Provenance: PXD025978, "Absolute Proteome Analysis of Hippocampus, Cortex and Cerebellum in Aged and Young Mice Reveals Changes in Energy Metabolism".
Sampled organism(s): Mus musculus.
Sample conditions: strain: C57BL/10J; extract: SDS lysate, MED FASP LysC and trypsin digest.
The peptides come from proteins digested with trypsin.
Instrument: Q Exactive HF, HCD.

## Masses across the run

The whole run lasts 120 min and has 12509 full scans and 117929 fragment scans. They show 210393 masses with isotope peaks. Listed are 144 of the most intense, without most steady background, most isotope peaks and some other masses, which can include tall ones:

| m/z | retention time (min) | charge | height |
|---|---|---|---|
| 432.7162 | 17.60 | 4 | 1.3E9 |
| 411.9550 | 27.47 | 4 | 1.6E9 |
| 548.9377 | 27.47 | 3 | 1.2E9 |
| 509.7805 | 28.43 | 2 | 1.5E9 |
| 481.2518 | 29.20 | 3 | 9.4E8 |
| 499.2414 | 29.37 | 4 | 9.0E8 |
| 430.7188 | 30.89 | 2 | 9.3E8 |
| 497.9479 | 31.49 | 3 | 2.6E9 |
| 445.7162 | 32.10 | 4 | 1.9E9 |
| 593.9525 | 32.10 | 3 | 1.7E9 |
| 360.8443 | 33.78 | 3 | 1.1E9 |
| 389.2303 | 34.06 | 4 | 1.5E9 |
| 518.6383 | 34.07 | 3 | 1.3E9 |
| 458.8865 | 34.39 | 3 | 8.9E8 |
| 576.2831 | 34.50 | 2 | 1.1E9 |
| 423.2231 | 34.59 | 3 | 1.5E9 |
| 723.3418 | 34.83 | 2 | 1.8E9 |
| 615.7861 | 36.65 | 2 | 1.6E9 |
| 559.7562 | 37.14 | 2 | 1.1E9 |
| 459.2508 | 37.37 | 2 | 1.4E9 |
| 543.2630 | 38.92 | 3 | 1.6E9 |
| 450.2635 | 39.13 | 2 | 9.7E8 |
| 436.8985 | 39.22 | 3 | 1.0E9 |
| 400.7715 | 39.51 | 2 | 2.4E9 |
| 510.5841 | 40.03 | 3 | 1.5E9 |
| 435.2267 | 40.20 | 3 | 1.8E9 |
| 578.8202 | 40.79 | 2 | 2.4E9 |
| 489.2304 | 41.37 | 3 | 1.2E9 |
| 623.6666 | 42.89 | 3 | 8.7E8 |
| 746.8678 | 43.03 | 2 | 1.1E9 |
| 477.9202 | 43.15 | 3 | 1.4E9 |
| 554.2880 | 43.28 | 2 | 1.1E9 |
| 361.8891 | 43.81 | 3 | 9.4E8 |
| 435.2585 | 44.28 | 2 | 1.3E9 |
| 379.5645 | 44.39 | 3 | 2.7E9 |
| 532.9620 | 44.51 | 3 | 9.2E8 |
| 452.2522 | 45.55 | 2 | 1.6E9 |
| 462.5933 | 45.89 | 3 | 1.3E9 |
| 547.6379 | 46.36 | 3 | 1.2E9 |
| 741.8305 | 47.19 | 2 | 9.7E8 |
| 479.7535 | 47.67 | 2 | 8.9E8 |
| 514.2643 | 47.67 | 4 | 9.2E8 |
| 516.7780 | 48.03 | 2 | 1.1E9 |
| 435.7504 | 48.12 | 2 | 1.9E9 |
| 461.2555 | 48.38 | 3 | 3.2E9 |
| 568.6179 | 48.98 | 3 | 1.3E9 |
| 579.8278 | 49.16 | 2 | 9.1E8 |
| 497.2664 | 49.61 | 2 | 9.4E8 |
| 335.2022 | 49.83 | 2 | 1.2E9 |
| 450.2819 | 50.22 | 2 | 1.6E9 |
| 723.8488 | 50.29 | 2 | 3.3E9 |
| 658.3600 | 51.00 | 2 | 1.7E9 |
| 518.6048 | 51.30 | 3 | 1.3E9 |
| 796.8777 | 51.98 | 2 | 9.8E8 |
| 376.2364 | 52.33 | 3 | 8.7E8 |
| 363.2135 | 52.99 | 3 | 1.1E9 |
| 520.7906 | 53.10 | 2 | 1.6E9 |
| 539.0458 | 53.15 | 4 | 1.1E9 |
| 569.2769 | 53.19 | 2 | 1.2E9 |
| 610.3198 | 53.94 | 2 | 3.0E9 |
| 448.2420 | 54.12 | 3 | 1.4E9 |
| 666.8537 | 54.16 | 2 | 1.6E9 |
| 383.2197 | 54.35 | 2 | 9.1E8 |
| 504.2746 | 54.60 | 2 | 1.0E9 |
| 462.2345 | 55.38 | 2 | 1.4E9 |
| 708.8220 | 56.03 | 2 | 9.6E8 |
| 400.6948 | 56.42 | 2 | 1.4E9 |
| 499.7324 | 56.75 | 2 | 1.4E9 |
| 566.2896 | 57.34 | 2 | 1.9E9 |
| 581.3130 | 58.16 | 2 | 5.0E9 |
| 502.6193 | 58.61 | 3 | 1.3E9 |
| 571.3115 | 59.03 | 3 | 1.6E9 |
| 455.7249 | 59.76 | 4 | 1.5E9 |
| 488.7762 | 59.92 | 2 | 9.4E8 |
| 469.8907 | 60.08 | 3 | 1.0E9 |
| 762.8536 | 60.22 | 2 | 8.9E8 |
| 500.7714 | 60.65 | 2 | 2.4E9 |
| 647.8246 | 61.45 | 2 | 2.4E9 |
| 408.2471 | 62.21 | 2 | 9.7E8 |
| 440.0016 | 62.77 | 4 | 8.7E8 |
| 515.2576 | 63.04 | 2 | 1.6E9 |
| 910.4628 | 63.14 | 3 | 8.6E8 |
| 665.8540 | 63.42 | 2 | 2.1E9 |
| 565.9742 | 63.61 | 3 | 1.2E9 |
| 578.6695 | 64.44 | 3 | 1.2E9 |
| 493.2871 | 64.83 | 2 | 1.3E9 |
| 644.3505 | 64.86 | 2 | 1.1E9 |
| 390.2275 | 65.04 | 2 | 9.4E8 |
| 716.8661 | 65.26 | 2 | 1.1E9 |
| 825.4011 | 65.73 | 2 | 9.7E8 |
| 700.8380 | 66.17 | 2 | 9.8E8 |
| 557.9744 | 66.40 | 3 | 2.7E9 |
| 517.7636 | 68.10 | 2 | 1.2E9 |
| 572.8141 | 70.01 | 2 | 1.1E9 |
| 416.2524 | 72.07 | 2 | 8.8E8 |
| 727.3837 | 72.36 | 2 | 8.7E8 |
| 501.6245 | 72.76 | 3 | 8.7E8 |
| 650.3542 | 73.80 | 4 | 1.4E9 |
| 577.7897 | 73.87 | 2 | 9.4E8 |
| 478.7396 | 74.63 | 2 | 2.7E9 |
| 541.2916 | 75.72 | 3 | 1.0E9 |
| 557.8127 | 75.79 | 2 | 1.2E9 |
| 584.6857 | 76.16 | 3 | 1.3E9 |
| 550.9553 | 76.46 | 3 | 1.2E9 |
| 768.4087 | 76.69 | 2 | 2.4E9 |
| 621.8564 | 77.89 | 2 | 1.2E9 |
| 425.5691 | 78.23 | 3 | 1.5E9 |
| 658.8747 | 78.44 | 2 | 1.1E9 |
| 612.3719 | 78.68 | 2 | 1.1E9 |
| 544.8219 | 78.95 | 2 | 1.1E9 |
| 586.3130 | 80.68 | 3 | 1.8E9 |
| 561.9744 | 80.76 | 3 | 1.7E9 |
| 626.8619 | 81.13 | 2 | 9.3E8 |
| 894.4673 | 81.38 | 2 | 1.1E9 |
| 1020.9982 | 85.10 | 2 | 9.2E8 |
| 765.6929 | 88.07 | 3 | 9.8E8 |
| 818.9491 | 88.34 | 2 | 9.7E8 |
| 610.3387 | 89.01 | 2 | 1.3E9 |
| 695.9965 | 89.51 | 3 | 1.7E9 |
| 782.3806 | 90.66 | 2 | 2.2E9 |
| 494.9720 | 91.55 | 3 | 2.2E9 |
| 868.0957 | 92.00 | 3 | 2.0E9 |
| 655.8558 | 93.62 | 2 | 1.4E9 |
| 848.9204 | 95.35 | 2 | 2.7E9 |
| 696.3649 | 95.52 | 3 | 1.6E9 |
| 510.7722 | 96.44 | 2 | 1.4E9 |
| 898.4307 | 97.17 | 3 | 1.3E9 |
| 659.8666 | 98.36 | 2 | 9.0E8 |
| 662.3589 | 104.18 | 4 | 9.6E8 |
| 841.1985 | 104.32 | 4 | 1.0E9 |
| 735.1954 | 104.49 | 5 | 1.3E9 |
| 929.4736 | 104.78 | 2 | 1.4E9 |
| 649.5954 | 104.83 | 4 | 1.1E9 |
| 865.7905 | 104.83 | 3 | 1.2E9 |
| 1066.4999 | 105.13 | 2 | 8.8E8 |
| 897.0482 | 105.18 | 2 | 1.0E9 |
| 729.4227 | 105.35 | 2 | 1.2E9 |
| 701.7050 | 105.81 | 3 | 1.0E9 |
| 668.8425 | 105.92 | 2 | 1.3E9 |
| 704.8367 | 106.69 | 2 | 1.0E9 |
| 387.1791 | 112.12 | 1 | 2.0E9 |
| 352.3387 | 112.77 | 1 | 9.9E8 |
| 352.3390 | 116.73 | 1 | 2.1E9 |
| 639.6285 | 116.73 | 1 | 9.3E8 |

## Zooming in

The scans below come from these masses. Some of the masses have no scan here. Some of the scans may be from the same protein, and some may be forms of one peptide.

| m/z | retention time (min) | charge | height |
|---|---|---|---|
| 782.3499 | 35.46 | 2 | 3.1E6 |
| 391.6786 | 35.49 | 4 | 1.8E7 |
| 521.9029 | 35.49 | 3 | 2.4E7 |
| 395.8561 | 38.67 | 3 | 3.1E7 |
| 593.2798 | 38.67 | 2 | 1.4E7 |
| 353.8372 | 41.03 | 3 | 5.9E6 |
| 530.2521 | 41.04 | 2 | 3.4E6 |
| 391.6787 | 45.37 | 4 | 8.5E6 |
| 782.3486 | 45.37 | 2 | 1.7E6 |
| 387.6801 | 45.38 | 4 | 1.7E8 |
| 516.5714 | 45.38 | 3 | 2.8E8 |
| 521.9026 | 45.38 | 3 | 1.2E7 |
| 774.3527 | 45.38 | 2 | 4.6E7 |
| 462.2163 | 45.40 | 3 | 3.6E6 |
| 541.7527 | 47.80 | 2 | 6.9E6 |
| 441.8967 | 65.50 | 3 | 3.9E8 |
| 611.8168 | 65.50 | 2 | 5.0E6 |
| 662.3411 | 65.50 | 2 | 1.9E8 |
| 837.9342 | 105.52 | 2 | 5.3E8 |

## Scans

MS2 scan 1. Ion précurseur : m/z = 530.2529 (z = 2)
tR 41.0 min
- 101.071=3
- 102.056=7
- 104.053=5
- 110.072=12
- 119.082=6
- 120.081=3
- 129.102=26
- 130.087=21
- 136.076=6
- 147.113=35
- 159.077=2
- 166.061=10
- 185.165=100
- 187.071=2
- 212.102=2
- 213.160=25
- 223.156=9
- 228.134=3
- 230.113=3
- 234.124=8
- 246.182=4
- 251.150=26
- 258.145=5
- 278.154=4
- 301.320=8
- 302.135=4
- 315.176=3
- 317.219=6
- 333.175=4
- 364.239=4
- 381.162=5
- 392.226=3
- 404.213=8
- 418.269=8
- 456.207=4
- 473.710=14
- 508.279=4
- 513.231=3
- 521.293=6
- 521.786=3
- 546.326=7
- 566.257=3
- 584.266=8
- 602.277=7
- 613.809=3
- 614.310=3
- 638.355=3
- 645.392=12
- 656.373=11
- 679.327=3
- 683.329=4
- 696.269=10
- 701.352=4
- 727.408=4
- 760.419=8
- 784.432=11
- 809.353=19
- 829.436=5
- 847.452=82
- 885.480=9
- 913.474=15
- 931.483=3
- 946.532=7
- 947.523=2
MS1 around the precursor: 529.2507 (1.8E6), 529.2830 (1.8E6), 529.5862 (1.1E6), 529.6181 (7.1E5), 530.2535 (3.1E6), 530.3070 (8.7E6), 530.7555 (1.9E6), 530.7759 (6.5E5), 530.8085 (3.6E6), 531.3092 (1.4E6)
Rank 1: LHLAEDCMK 99%
Source protein: Syntaxin-binding protein 1 (Stxbp1, O08599)
Peak identities:
| m/z | ion |
|---|---|
| 147.11 | y1 |
| 129.10 | y1-H2O |
| 251.15 | b2 |
| 130.09 | y1-NH3 |
| 809.35 | y7 |
| 473.71 | y8++ |
| 110.07 | immonium H |
| 696.27 | y6 |
| 223.16 | a2 |
| 102.06 | immonium E |
| 104.05 | immonium M |
| 381.16 | y3 |
| 364.24 | b3 |
| 278.15 | y2 |

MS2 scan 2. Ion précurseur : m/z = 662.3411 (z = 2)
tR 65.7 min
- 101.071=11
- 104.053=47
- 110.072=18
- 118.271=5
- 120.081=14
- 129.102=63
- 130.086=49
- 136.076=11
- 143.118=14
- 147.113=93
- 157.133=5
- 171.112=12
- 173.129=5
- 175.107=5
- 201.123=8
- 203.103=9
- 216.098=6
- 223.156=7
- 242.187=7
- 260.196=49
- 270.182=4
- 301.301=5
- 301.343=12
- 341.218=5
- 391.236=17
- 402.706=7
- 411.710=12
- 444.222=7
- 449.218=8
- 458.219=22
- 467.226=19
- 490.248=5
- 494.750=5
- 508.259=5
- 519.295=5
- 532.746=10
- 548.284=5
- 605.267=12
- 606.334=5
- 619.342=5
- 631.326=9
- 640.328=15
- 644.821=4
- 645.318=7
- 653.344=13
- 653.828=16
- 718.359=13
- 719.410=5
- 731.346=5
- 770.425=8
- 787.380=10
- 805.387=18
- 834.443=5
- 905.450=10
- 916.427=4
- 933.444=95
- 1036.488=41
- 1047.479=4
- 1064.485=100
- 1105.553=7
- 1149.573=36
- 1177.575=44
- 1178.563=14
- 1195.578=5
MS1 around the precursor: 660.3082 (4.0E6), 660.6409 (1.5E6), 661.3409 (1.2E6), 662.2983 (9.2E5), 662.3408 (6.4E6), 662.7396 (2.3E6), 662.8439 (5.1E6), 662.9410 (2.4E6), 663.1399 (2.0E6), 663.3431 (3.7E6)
Rank 1: TTMRDLSQMLK 99%
Source protein: Syntaxin-binding protein 1 (Stxbp1, O08599)
Peak identities:
| m/z | ion |
|---|---|
| 1064.49 | b9 |
| 933.44 | b8 |
| 147.11 | y1 |
| 129.10 | y1-H2O |
| 260.20 | y2 |
| 130.09 | y1-NH3 |
| 104.05 | immonium M |
| 1177.58 | b10 |
| 1036.49 | a9 |
| 1149.57 | a10 |
| 458.22 | b8-H2O++ |
| 467.23 | b8++ |
| 805.39 | b7 |
| 391.24 | y3 |
| 653.83 | precursor-NH3++ |
| 718.36 | b6 |
| 653.34 | precursor-H2O++ |
| 605.27 | b5 |
| 101.07 | immonium Q |
| 787.38 | b7-H2O |
| 905.45 | a8 |
| 532.75 | b9++ |
| 203.10 | b2 |
| 201.12 | int. LS |
| 242.19 | y2-H2O |
| 216.10 | int. SQ |
| 490.25 | b4 |
| 606.33 | y5 |
| 175.11 | a2 |
| 519.30 | y4 |
| 173.13 | int. LS-CO |
| 719.41 | y6 |
| 834.44 | y7 |
| 916.43 | b8-NH3 |

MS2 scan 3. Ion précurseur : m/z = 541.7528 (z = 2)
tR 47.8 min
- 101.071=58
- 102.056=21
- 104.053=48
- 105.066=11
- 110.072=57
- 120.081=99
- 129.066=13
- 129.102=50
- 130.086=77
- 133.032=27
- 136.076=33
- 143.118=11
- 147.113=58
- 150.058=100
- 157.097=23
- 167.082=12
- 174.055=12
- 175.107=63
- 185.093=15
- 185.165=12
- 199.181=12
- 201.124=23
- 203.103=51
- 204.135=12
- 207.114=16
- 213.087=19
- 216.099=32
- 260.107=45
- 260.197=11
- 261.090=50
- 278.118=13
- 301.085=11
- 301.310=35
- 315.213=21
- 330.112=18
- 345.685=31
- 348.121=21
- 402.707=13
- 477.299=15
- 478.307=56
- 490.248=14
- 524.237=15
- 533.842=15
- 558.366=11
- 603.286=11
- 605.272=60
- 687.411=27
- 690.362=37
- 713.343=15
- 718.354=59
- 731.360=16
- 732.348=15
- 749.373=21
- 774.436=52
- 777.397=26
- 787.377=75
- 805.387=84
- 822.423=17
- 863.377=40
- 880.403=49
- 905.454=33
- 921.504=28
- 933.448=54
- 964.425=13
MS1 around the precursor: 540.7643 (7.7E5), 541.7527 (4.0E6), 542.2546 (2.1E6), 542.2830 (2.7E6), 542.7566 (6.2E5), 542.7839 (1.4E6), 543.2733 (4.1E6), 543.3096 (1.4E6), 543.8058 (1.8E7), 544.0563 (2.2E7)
Against scan 2, the neutral mass is about 241.18 Da lighter. Recurring here: scan 2's b2, b4, b5, b6, b7 and b8. Shifted by that mass: that scan's y3 to 150.06 (y1 here), y4 to 278.12 (y2 here).
Rank 1: TTMRDLSQM 99%
Source protein: Syntaxin-binding protein 1 (Stxbp1, O08599)
Peak identities:
| m/z | ion |
|---|---|
| 150.06 | y1 |
| 805.39 | b7 |
| 787.38 | b7-H2O |
| 175.11 | a2 |
| 605.27 | b5 |
| 718.35 | b6 |
| 101.07 | immonium Q |
| 933.45 | b8 |
| 203.10 | b2 |
| 261.09 | y2-NH3 |
| 880.40 | y7 |
| 104.05 | immonium M |
| 260.11 | y2-H2O |
| 863.38 | y7-NH3 |
| 690.36 | a6 |
| 905.45 | a8 |
| 216.10 | int. SQ |
| 777.40 | a7 |
| 201.12 | int. LS |
| 348.12 | y3-NH3 |
| 731.36 | y6-H2O |
| 185.09 | b2-H2O |
| 490.25 | b4 |
| 278.12 | y2 |
| 964.43 | y8-NH3 |

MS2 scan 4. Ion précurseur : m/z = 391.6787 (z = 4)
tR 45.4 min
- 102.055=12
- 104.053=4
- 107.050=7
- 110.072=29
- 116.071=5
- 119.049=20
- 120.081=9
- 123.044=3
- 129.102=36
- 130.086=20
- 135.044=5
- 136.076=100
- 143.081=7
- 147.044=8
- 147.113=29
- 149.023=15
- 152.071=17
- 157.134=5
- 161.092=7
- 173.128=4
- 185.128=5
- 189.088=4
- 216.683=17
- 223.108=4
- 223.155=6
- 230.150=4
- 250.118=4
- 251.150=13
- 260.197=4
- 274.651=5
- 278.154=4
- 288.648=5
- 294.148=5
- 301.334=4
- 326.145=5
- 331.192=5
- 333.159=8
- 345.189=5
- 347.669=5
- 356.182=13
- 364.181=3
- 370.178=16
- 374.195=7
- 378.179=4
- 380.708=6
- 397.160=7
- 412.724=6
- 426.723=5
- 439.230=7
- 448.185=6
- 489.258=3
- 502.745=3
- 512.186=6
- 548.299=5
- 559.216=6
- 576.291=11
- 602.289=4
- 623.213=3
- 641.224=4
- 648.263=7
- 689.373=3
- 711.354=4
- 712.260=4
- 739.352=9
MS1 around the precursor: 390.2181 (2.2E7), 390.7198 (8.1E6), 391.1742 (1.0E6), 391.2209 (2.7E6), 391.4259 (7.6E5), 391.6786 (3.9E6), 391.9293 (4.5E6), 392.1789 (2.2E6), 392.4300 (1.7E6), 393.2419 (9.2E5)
Rank 1: YSTHLHLAEDCM[+15.9949]K 99%
Source protein: Syntaxin-binding protein 1 (Stxbp1, O08599)
Peak identities:
| m/z | ion |
|---|---|
| 136.08 | immonium Y |
| 129.10 | y1-H2O |
| 147.11 | y1 |
| 110.07 | immonium H |
| 130.09 | y1-NH3 |
| 370.18 | b6++ |
| 251.15 | int. HL |
| 102.06 | immonium E |
| 739.35 | b6 |
| 333.16 | y3-CH4SO |
| 397.16 | y3 |
| 161.09 | int. ST-CO |
| 648.26 | y6-CH4SO |
| 439.23 | int. STHL |
| 223.16 | int. HL-CO |
| 448.19 | y4-CH4SO |
| 512.19 | y4 |
| 294.15 | y2 |
| 326.15 | int. STH |
| 185.13 | int. LA |
| 157.13 | int. LA-CO |
| 426.72 | b7++ |
| 104.05 | immonium M |
| 230.15 | y2-CH4SO |
| 223.11 | a2 |
| 712.26 | y6 |
| 711.35 | a6 |
| 641.22 | y5 |
| 602.29 | b5 |
| 189.09 | int. ST |
| 623.21 | y5-H2O |
| 489.26 | int. THLH |

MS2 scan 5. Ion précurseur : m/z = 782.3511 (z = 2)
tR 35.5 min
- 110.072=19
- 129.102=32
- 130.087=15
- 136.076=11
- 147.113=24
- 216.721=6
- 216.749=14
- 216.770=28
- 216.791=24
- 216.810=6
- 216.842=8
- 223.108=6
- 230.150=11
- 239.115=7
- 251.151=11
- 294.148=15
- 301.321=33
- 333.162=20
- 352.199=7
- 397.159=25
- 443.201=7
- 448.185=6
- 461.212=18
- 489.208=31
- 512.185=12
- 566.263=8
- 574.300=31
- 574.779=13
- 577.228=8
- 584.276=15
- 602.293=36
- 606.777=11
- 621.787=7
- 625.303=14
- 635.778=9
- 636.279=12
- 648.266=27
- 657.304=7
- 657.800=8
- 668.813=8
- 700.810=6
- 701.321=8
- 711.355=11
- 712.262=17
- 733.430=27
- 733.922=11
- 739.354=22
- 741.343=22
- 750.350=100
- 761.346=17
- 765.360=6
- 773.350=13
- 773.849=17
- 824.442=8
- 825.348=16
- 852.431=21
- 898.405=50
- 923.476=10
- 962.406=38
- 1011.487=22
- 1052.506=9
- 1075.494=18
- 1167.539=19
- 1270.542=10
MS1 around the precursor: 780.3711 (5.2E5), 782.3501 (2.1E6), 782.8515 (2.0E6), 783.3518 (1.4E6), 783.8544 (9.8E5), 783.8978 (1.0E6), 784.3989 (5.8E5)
The same neutral mass as scan 4, in a different charge state, but 10 min earlier. Shared peaks include that scan's b5, b6, y1, y2, y3, y4 and y6.
Rank 1: YSTHLHLAEDCM[+15.9949]K 99%
Source protein: Syntaxin-binding protein 1 (Stxbp1, O08599)
Peak identities:
| m/z | ion |
|---|---|
| 750.35 | precursor-CH4SO++ |
| 898.41 | y8-CH4SO |
| 962.41 | y8 |
| 602.29 | b5 |
| 129.10 | y1-H2O |
| 574.30 | a5 |
| 489.21 | b4 |
| 648.27 | y6-CH4SO |
| 397.16 | y3 |
| 147.11 | y1 |
| 1011.49 | y9-CH4SO |
| 739.35 | b6 |
| 852.43 | b7 |
| 333.16 | y3-CH4SO |
| 1167.54 | b10 |
| 110.07 | immonium H |
| 1075.49 | y9 |
| 461.21 | a4 |
| 761.35 | y7-CH4SO |
| 773.85 | precursor-NH3++ |
| 712.26 | y6 |
| 825.35 | y7 |
| 130.09 | y1-NH3 |
| 294.15 | y2 |
| 584.28 | b10++ |
| 625.30 | y11-CH4SO++ |
| 773.35 | precursor-H2O++ |
| 574.78 | y10-CH4SO++ |
| 512.19 | y4 |
| 636.28 | b11++ isotope |
| 711.36 | a6 |
| 230.15 | y2-CH4SO |
| 251.15 | int. HL |
| 606.78 | y10++ |
| 136.08 | immonium Y |
| 1270.54 | b11 |
| 923.48 | b8 |
| 1052.51 | b9 |
| 635.78 | b11++ |
| 577.23 | y5-CH4SO |
| 824.44 | a7 |
| 239.12 | int. TH |
| 657.30 | y11++ |
| 352.20 | int. THL |
| 700.81 | y12++ |
| 223.11 | a2 |
| 448.19 | y4-CH4SO |

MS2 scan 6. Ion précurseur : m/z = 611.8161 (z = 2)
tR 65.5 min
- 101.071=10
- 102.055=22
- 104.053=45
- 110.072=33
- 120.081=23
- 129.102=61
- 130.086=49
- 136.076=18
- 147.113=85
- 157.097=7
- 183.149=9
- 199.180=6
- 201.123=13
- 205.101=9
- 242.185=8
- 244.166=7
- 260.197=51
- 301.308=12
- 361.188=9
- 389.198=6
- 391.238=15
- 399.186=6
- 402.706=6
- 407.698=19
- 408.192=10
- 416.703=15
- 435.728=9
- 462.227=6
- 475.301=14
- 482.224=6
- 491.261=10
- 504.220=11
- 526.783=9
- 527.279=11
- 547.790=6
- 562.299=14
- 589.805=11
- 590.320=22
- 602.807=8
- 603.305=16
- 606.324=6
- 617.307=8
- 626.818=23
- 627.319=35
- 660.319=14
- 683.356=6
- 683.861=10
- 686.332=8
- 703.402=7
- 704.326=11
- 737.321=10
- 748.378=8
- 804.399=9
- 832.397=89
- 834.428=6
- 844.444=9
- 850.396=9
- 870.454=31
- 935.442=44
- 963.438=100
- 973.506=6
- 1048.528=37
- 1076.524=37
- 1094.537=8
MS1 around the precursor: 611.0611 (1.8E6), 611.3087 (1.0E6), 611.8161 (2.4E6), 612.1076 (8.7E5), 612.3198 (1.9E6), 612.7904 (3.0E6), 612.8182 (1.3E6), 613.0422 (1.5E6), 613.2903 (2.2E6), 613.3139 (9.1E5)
Relative to scan 2, the neutral mass is about 101.05 Da lighter. The two peak together, so the shorter may have broken off the longer in the ion source. The peaks in common include scan 2's y1, y2, y3, y5 and y7. Shifted by that mass, divided by the ion's charge: that scan's b4 to 389.20 (b3 here), b5 to 504.22 (b4 here), b6 to 617.31 (b5 here), b8 to 832.40 (b7 here), b8++ to 416.70 (b7++ here).
Rank 1: TMRDLSQMLK 99%
Source protein: Syntaxin-binding protein 1 (Stxbp1, O08599)
Peak identities:
| m/z | ion |
|---|---|
| 963.44 | b8 |
| 832.40 | b7 |
| 147.11 | y1 |
| 129.10 | y1-H2O |
| 260.20 | y2 |
| 130.09 | y1-NH3 |
| 104.05 | immonium M |
| 935.44 | a8 |
| 1076.52 | b9 |
| 1048.53 | a9 |
| 407.70 | b7-H2O++ |
| 603.31 | precursor-NH3++ |
| 416.70 | b7++ |
| 391.24 | y3 |
| 201.12 | int. LS |
| 504.22 | b4 |
| 101.07 | immonium Q |
| 408.19 | b7-NH3++ |
| 205.10 | a2 |
| 804.40 | a7 |
| 242.19 | y2-H2O |
| 686.33 | b6-H2O |
| 602.81 | precursor-H2O++ |
| 617.31 | b5 |
| 482.22 | b8++ |
| 389.20 | b3 |
| 606.32 | y5 |
| 973.51 | y8-NH3 |
| 834.43 | y7 |

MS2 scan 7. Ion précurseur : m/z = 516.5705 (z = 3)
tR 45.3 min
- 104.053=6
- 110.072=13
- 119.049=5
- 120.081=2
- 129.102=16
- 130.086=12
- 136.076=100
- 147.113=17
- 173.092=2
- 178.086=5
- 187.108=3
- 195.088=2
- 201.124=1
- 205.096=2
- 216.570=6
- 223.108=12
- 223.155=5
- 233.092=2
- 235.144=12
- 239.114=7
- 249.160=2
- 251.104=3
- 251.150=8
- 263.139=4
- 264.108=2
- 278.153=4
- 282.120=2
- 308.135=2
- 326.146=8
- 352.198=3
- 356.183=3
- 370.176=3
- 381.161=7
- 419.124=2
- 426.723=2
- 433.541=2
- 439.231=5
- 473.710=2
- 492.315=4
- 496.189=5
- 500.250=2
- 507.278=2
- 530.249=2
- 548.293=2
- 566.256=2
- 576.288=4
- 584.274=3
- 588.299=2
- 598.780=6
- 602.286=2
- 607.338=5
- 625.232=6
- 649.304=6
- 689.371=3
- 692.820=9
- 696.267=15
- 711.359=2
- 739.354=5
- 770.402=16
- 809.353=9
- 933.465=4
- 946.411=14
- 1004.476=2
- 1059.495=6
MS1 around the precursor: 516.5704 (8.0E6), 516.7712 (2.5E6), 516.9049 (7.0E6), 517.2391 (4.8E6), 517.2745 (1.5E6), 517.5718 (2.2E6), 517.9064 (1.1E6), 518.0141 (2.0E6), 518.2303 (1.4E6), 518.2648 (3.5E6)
Relative to scan 4, the neutral mass is about 16.00 Da lighter. Recurring here: scan 4's b6, b6++, b7++ and y1. Moved by the same mass: scan 4's y2 to 278.15, y3 to 381.16, y4 to 496.19, y5 to 625.23, y6 to 696.27.
Rank 1: YSTHLHLAEDCMK 99%
Source protein: Syntaxin-binding protein 1 (Stxbp1, O08599)
Peak identities:
| m/z | ion |
|---|---|
| 136.08 | immonium Y |
| 147.11 | y1 |
| 129.10 | y1-H2O |
| 696.27 | y6 |
| 946.41 | y8 |
| 110.07 | immonium H |
| 130.09 | y1-NH3 |
| 223.11 | a2 |
| 692.82 | y12++ |
| 809.35 | y7 |
| 326.15 | int. STH |
| 251.15 | int. HL |
| 381.16 | y3 |
| 239.11 | int. TH |
| 625.23 | y5 |
| 649.30 | y11++ |
| 1059.50 | y9 |
| 598.78 | y10++ |
| 104.05 | immonium M |
| 739.35 | b6 |
| 496.19 | y4 |
| 223.16 | int. HL-CO |
| 439.23 | int. STHL |
| 278.15 | y2 |
| 584.27 | b10++ |
| 352.20 | int. THL |
| 370.18 | b6++ |
| 251.10 | b2 |
| 308.14 | int. STH-H2O |
| 711.36 | a6 |
| 530.25 | y9++ |
| 419.12 | int. AEDC |
| 233.09 | b2-H2O |
| 426.72 | b7++ |
| 473.71 | y8++ |

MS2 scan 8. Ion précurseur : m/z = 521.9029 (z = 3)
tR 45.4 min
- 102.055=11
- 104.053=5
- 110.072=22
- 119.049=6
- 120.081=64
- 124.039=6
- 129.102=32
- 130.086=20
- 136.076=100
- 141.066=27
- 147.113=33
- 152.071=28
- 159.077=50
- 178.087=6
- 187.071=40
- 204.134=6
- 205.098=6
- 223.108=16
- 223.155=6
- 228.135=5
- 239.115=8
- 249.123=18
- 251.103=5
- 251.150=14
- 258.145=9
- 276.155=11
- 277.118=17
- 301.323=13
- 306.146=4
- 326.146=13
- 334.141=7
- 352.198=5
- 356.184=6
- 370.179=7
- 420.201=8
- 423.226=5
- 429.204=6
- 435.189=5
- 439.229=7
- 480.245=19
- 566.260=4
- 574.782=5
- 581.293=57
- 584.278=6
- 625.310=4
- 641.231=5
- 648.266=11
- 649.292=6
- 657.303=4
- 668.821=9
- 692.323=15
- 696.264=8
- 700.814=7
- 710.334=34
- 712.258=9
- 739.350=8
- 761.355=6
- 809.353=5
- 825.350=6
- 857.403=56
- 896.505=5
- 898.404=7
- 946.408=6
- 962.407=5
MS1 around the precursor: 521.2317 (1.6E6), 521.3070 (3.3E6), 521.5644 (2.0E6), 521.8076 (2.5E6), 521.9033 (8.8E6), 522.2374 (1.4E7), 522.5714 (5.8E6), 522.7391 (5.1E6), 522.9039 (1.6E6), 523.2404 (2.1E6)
Same neutral mass as scan 5, at another charge, but 10 min later. Recurring here: scan 5's b6, b10++, y1, y6, y7, y8, y11++ and y12++.
Rank 1: YSTHLHLAEDCM[+15.9949]K 99%
Source protein: Syntaxin-binding protein 1 (Stxbp1, O08599)
Peak identities:
| m/z | ion |
|---|---|
| 136.08 | immonium Y |
| 147.11 | y1 |
| 129.10 | y1-H2O |
| 110.07 | immonium H |
| 130.09 | y1-NH3 |
| 277.12 | y2-NH3 |
| 223.11 | a2 |
| 326.15 | int. STH |
| 102.06 | immonium E |
| 648.27 | y6-CH4SO |
| 712.26 | y6 |
| 668.82 | y12-CH4SO++ |
| 739.35 | b6 |
| 898.40 | y8-CH4SO |
| 700.81 | y12++ |
| 439.23 | int. STHL |
| 334.14 | b3-H2O |
| 370.18 | b6++ |
| 584.28 | b10++ |
| 825.35 | y7 |
| 962.41 | y8 |
| 641.23 | y5 |
| 352.20 | int. THL |
| 251.10 | b2 |
| 104.05 | immonium M |
| 657.30 | y11++ |

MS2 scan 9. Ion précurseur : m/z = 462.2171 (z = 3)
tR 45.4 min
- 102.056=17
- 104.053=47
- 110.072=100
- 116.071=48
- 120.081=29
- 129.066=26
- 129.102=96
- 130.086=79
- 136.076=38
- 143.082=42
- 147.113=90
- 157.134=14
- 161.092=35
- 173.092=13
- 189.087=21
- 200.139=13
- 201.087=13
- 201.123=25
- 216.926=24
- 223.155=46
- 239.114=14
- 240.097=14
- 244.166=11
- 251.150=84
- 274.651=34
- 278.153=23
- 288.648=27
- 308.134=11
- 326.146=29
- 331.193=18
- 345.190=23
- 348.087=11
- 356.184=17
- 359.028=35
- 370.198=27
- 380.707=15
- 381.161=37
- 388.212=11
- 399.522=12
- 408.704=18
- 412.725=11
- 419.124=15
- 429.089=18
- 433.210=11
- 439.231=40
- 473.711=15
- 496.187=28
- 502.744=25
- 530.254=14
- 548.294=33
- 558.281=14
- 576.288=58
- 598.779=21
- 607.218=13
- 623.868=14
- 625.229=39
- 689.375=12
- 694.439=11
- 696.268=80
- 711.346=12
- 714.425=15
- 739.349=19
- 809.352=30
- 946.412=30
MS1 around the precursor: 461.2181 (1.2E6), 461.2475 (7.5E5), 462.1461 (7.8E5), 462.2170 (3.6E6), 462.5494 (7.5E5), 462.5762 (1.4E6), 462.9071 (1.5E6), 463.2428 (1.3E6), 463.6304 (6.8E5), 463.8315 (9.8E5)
Compared with scan 7, this peptide measures about 163.06 Da lighter. The two peak together, so the shorter may have broken off the longer in the ion source. The peaks in common include that scan's y4, y5, y6, y7, y8, y8++, y9++ and y10++. Moved by the same mass, divided by the ion's charge: scan 7's b6 to 576.29 (b5 here), b6++ to 288.65 (b5++ here), b7++ to 345.19 (b6++ here), b10++ to 502.74 (b9++ here).
Rank 1: STHLHLAEDCMK 99%
Source protein: Syntaxin-binding protein 1 (Stxbp1, O08599)
Peak identities:
| m/z | ion |
|---|---|
| 110.07 | immonium H |
| 129.10 | y1-H2O |
| 147.11 | y1 |
| 251.15 | int. HL |
| 696.27 | y6 |
| 130.09 | y1-NH3 |
| 576.29 | b5 |
| 104.05 | immonium M |
| 223.16 | int. HL-CO |
| 439.23 | b4 |
| 625.23 | y5 |
| 381.16 | y3 |
| 161.09 | a2 |
| 548.29 | a5 |
| 946.41 | y8 |
| 809.35 | y7 |
| 326.15 | b3 |
| 496.19 | y4 |
| 288.65 | b5++ |
| 502.74 | b9++ |
| 278.15 | y2 |
| 345.19 | b6++ |
| 189.09 | b2 |
| 598.78 | y10++ |
| 102.06 | immonium E |
| 473.71 | y8++ |
| 380.71 | b7++ |
| 419.12 | int. AEDC |
| 239.11 | int. TH |
| 530.25 | y9++ |
| 558.28 | b5-H2O |
| 607.22 | y5-H2O |
| 201.09 | int. AE |
| 173.09 | int. AE-CO |
| 399.52 | y10+++ |
| 689.38 | b6 |
| 348.09 | int. EDC |
| 308.13 | b3-H2O |

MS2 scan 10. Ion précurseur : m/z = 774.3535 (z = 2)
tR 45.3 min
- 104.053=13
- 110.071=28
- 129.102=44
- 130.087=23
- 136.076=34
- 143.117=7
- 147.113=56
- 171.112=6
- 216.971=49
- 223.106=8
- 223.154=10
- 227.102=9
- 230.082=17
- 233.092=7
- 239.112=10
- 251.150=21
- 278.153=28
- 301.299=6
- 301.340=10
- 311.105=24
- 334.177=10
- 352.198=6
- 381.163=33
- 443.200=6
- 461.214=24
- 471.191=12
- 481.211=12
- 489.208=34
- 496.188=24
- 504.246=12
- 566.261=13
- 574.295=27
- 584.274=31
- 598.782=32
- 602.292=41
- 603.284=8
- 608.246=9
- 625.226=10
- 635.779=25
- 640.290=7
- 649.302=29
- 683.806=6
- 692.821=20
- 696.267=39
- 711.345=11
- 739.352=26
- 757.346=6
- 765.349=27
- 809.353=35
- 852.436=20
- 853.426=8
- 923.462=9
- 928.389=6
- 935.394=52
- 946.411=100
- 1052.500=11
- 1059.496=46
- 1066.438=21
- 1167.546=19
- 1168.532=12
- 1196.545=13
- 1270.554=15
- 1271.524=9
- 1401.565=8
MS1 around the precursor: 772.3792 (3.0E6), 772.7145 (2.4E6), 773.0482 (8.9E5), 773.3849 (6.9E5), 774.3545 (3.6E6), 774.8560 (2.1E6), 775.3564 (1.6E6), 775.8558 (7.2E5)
Same neutral mass as scan 7, at another charge and at about the same time. The peaks in common include scan 7's y5, y6, y7, y8, y9, y10++, y11++ and y12++.
Rank 1: YSTHLHLAEDCMK 99%
Source protein: Syntaxin-binding protein 1 (Stxbp1, O08599)
Peak identities:
| m/z | ion |
|---|---|
| 946.41 | y8 |
| 147.11 | y1 |
| 1059.50 | y9 |
| 129.10 | y1-H2O |
| 602.29 | b5 |
| 696.27 | y6 |
| 809.35 | y7 |
| 136.08 | immonium Y |
| 489.21 | b4 |
| 381.16 | y3 |
| 598.78 | y10++ |
| 584.27 | b10++ |
| 649.30 | y11++ |
| 278.15 | y2 |
| 110.07 | immonium H |
| 574.30 | a5 |
| 765.35 | precursor-H2O++ |
| 739.35 | b6 |
| 635.78 | b11++ |
| 461.21 | a4 |
| 496.19 | y4 |
| 130.09 | y1-NH3 |
| 251.15 | int. HL |
| 852.44 | b7 |
| 692.82 | y12++ |
| 1167.55 | b10 |
| 1270.55 | b11 |
| 1196.55 | y10 |
| 104.05 | immonium M |
| 625.23 | y5 |
| 223.15 | int. HL-CO |
| 239.11 | int. TH |
| 923.46 | b8 |
| 223.11 | a2 |
| 233.09 | b2-H2O |
| 352.20 | int. THL |

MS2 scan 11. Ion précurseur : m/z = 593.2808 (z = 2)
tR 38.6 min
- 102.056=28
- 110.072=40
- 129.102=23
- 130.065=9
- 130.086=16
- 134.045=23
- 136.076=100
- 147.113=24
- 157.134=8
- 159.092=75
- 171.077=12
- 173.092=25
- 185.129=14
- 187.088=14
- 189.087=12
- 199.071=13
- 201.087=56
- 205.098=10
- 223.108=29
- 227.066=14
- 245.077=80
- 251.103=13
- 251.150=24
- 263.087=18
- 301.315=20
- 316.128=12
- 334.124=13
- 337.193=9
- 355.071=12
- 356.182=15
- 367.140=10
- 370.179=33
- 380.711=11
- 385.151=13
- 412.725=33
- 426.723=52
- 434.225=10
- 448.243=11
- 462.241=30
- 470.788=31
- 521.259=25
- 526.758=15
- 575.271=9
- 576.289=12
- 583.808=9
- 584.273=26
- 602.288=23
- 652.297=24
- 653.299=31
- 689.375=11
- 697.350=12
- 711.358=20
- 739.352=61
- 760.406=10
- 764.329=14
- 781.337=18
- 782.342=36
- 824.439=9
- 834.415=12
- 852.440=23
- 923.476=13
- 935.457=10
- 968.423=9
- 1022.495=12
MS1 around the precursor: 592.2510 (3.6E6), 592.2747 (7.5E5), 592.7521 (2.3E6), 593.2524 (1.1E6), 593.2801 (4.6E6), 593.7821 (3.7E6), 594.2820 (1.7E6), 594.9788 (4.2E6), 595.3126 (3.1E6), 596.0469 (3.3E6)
Relative to scan 7, this peptide measures about 362.14 Da lighter. Recurring here: that scan's b2, b6, b6++ and b7++. Shifted by that mass: scan 7's y4 to 134.05 (y1 here), y5 to 263.09 (y2 here), y6 to 334.12 (y3 here), y8 to 584.27 (y5 here), y9 to 697.35 (y6 here).
Rank 1: YSTHLHLAED 99%
Source protein: Syntaxin-binding protein 1 (Stxbp1, O08599)
Peak identities:
| m/z | ion |
|---|---|
| 136.08 | immonium Y |
| 245.08 | y2-H2O |
| 739.35 | b6 |
| 201.09 | int. AE |
| 426.72 | b7++ |
| 110.07 | immonium H |
| 370.18 | b6++ |
| 462.24 | b8++ |
| 223.11 | a2 |
| 102.06 | immonium E |
| 584.27 | y5 |
| 173.09 | int. AE-CO |
| 251.15 | int. HL |
| 852.44 | b7 |
| 134.05 | y1 |
| 602.29 | b5 |
| 711.36 | a6 |
| 263.09 | y2 |
| 526.76 | b9++ |
| 185.13 | int. LA |
| 334.12 | y3 |
| 251.10 | b2 |
| 923.48 | b8 |
| 834.42 | y7 |
| 189.09 | int. ST |
| 171.08 | int. ST-H2O |
| 1022.50 | y9 |
| 697.35 | y6 |
| 935.46 | y8 |
| 824.44 | a7 |
| 157.13 | int. LA-CO |

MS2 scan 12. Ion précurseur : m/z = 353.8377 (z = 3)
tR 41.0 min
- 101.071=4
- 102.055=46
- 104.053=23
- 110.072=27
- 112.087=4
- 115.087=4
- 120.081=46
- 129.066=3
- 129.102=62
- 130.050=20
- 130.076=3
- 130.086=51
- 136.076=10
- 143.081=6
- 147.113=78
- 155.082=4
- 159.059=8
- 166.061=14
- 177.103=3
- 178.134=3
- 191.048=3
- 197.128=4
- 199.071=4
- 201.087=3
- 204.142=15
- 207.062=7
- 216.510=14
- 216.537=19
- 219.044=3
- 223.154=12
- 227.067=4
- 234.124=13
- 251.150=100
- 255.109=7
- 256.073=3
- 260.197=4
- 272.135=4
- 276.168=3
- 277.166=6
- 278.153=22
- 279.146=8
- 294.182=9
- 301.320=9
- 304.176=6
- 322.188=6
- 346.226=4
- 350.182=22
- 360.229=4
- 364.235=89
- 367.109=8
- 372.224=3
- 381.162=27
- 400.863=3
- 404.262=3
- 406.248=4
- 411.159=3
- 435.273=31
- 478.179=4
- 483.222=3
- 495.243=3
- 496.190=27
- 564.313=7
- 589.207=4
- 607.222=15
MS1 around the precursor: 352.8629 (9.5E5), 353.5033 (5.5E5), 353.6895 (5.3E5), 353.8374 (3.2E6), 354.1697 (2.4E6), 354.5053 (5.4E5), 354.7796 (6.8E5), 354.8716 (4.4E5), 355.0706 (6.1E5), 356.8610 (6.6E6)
The same neutral mass as scan 1, in a different charge state and at about the same time. Shared peaks include that scan's b2, b3, y1, y2 and y3.
Rank 1: LHLAEDCMK 99%
Source protein: Syntaxin-binding protein 1 (Stxbp1, O08599)
Peak identities:
| m/z | ion |
|---|---|
| 251.15 | b2 |
| 364.24 | b3 |
| 147.11 | y1 |
| 129.10 | y1-H2O |
| 130.09 | y1-NH3 |
| 102.06 | immonium E |
| 435.27 | b4 |
| 496.19 | y4 |
| 381.16 | y3 |
| 110.07 | immonium H |
| 104.05 | immonium M |
| 278.15 | y2 |
| 607.22 | y5-H2O |
| 223.15 | a2 |
| 564.31 | b5 |
| 322.19 | int. HLA |
| 478.18 | y4-H2O |
| 346.23 | b3-H2O |
| 191.05 | int. DC-CO |
| 219.04 | int. DC |
| 201.09 | int. AE |

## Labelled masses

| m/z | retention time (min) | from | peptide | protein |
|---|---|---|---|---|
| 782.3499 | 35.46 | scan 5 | YSTHLHLAEDCM[+15.9949]K | Stxbp1 |
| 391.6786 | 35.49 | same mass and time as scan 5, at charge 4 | YSTHLHLAEDCM[+15.9949]K | Stxbp1 |
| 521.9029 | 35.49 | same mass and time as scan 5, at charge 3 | YSTHLHLAEDCM[+15.9949]K | Stxbp1 |
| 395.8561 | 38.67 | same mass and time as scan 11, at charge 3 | YSTHLHLAED | Stxbp1 |
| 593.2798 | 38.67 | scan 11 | YSTHLHLAED | Stxbp1 |
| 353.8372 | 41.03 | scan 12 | LHLAEDCMK | Stxbp1 |
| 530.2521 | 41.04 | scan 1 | LHLAEDCMK | Stxbp1 |
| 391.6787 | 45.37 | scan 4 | YSTHLHLAEDCM[+15.9949]K | Stxbp1 |
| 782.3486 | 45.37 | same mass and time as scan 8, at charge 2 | YSTHLHLAEDCM[+15.9949]K | Stxbp1 |
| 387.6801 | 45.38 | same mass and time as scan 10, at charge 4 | YSTHLHLAEDCMK | Stxbp1 |
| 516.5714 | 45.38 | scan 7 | YSTHLHLAEDCMK | Stxbp1 |
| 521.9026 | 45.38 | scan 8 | YSTHLHLAEDCM[+15.9949]K | Stxbp1 |
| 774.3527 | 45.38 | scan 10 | YSTHLHLAEDCMK | Stxbp1 |
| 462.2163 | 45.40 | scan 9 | STHLHLAEDCMK | Stxbp1 |
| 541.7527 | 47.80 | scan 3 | TTMRDLSQM | Stxbp1 |
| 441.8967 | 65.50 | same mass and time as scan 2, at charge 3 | TTMRDLSQMLK | Stxbp1 |
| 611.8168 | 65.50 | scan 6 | TMRDLSQMLK | Stxbp1 |
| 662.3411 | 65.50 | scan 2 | TTMRDLSQMLK | Stxbp1 |
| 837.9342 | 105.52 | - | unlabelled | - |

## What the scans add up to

- Scans 1, 2, 3, 4, 5, 6, 7, 8, 9, 10, 11 and 12: 7 peptides of Syntaxin-binding protein 1 (Stxbp1, O08599). These scans cover residues 322-332 and 344-356 of its 594 residues.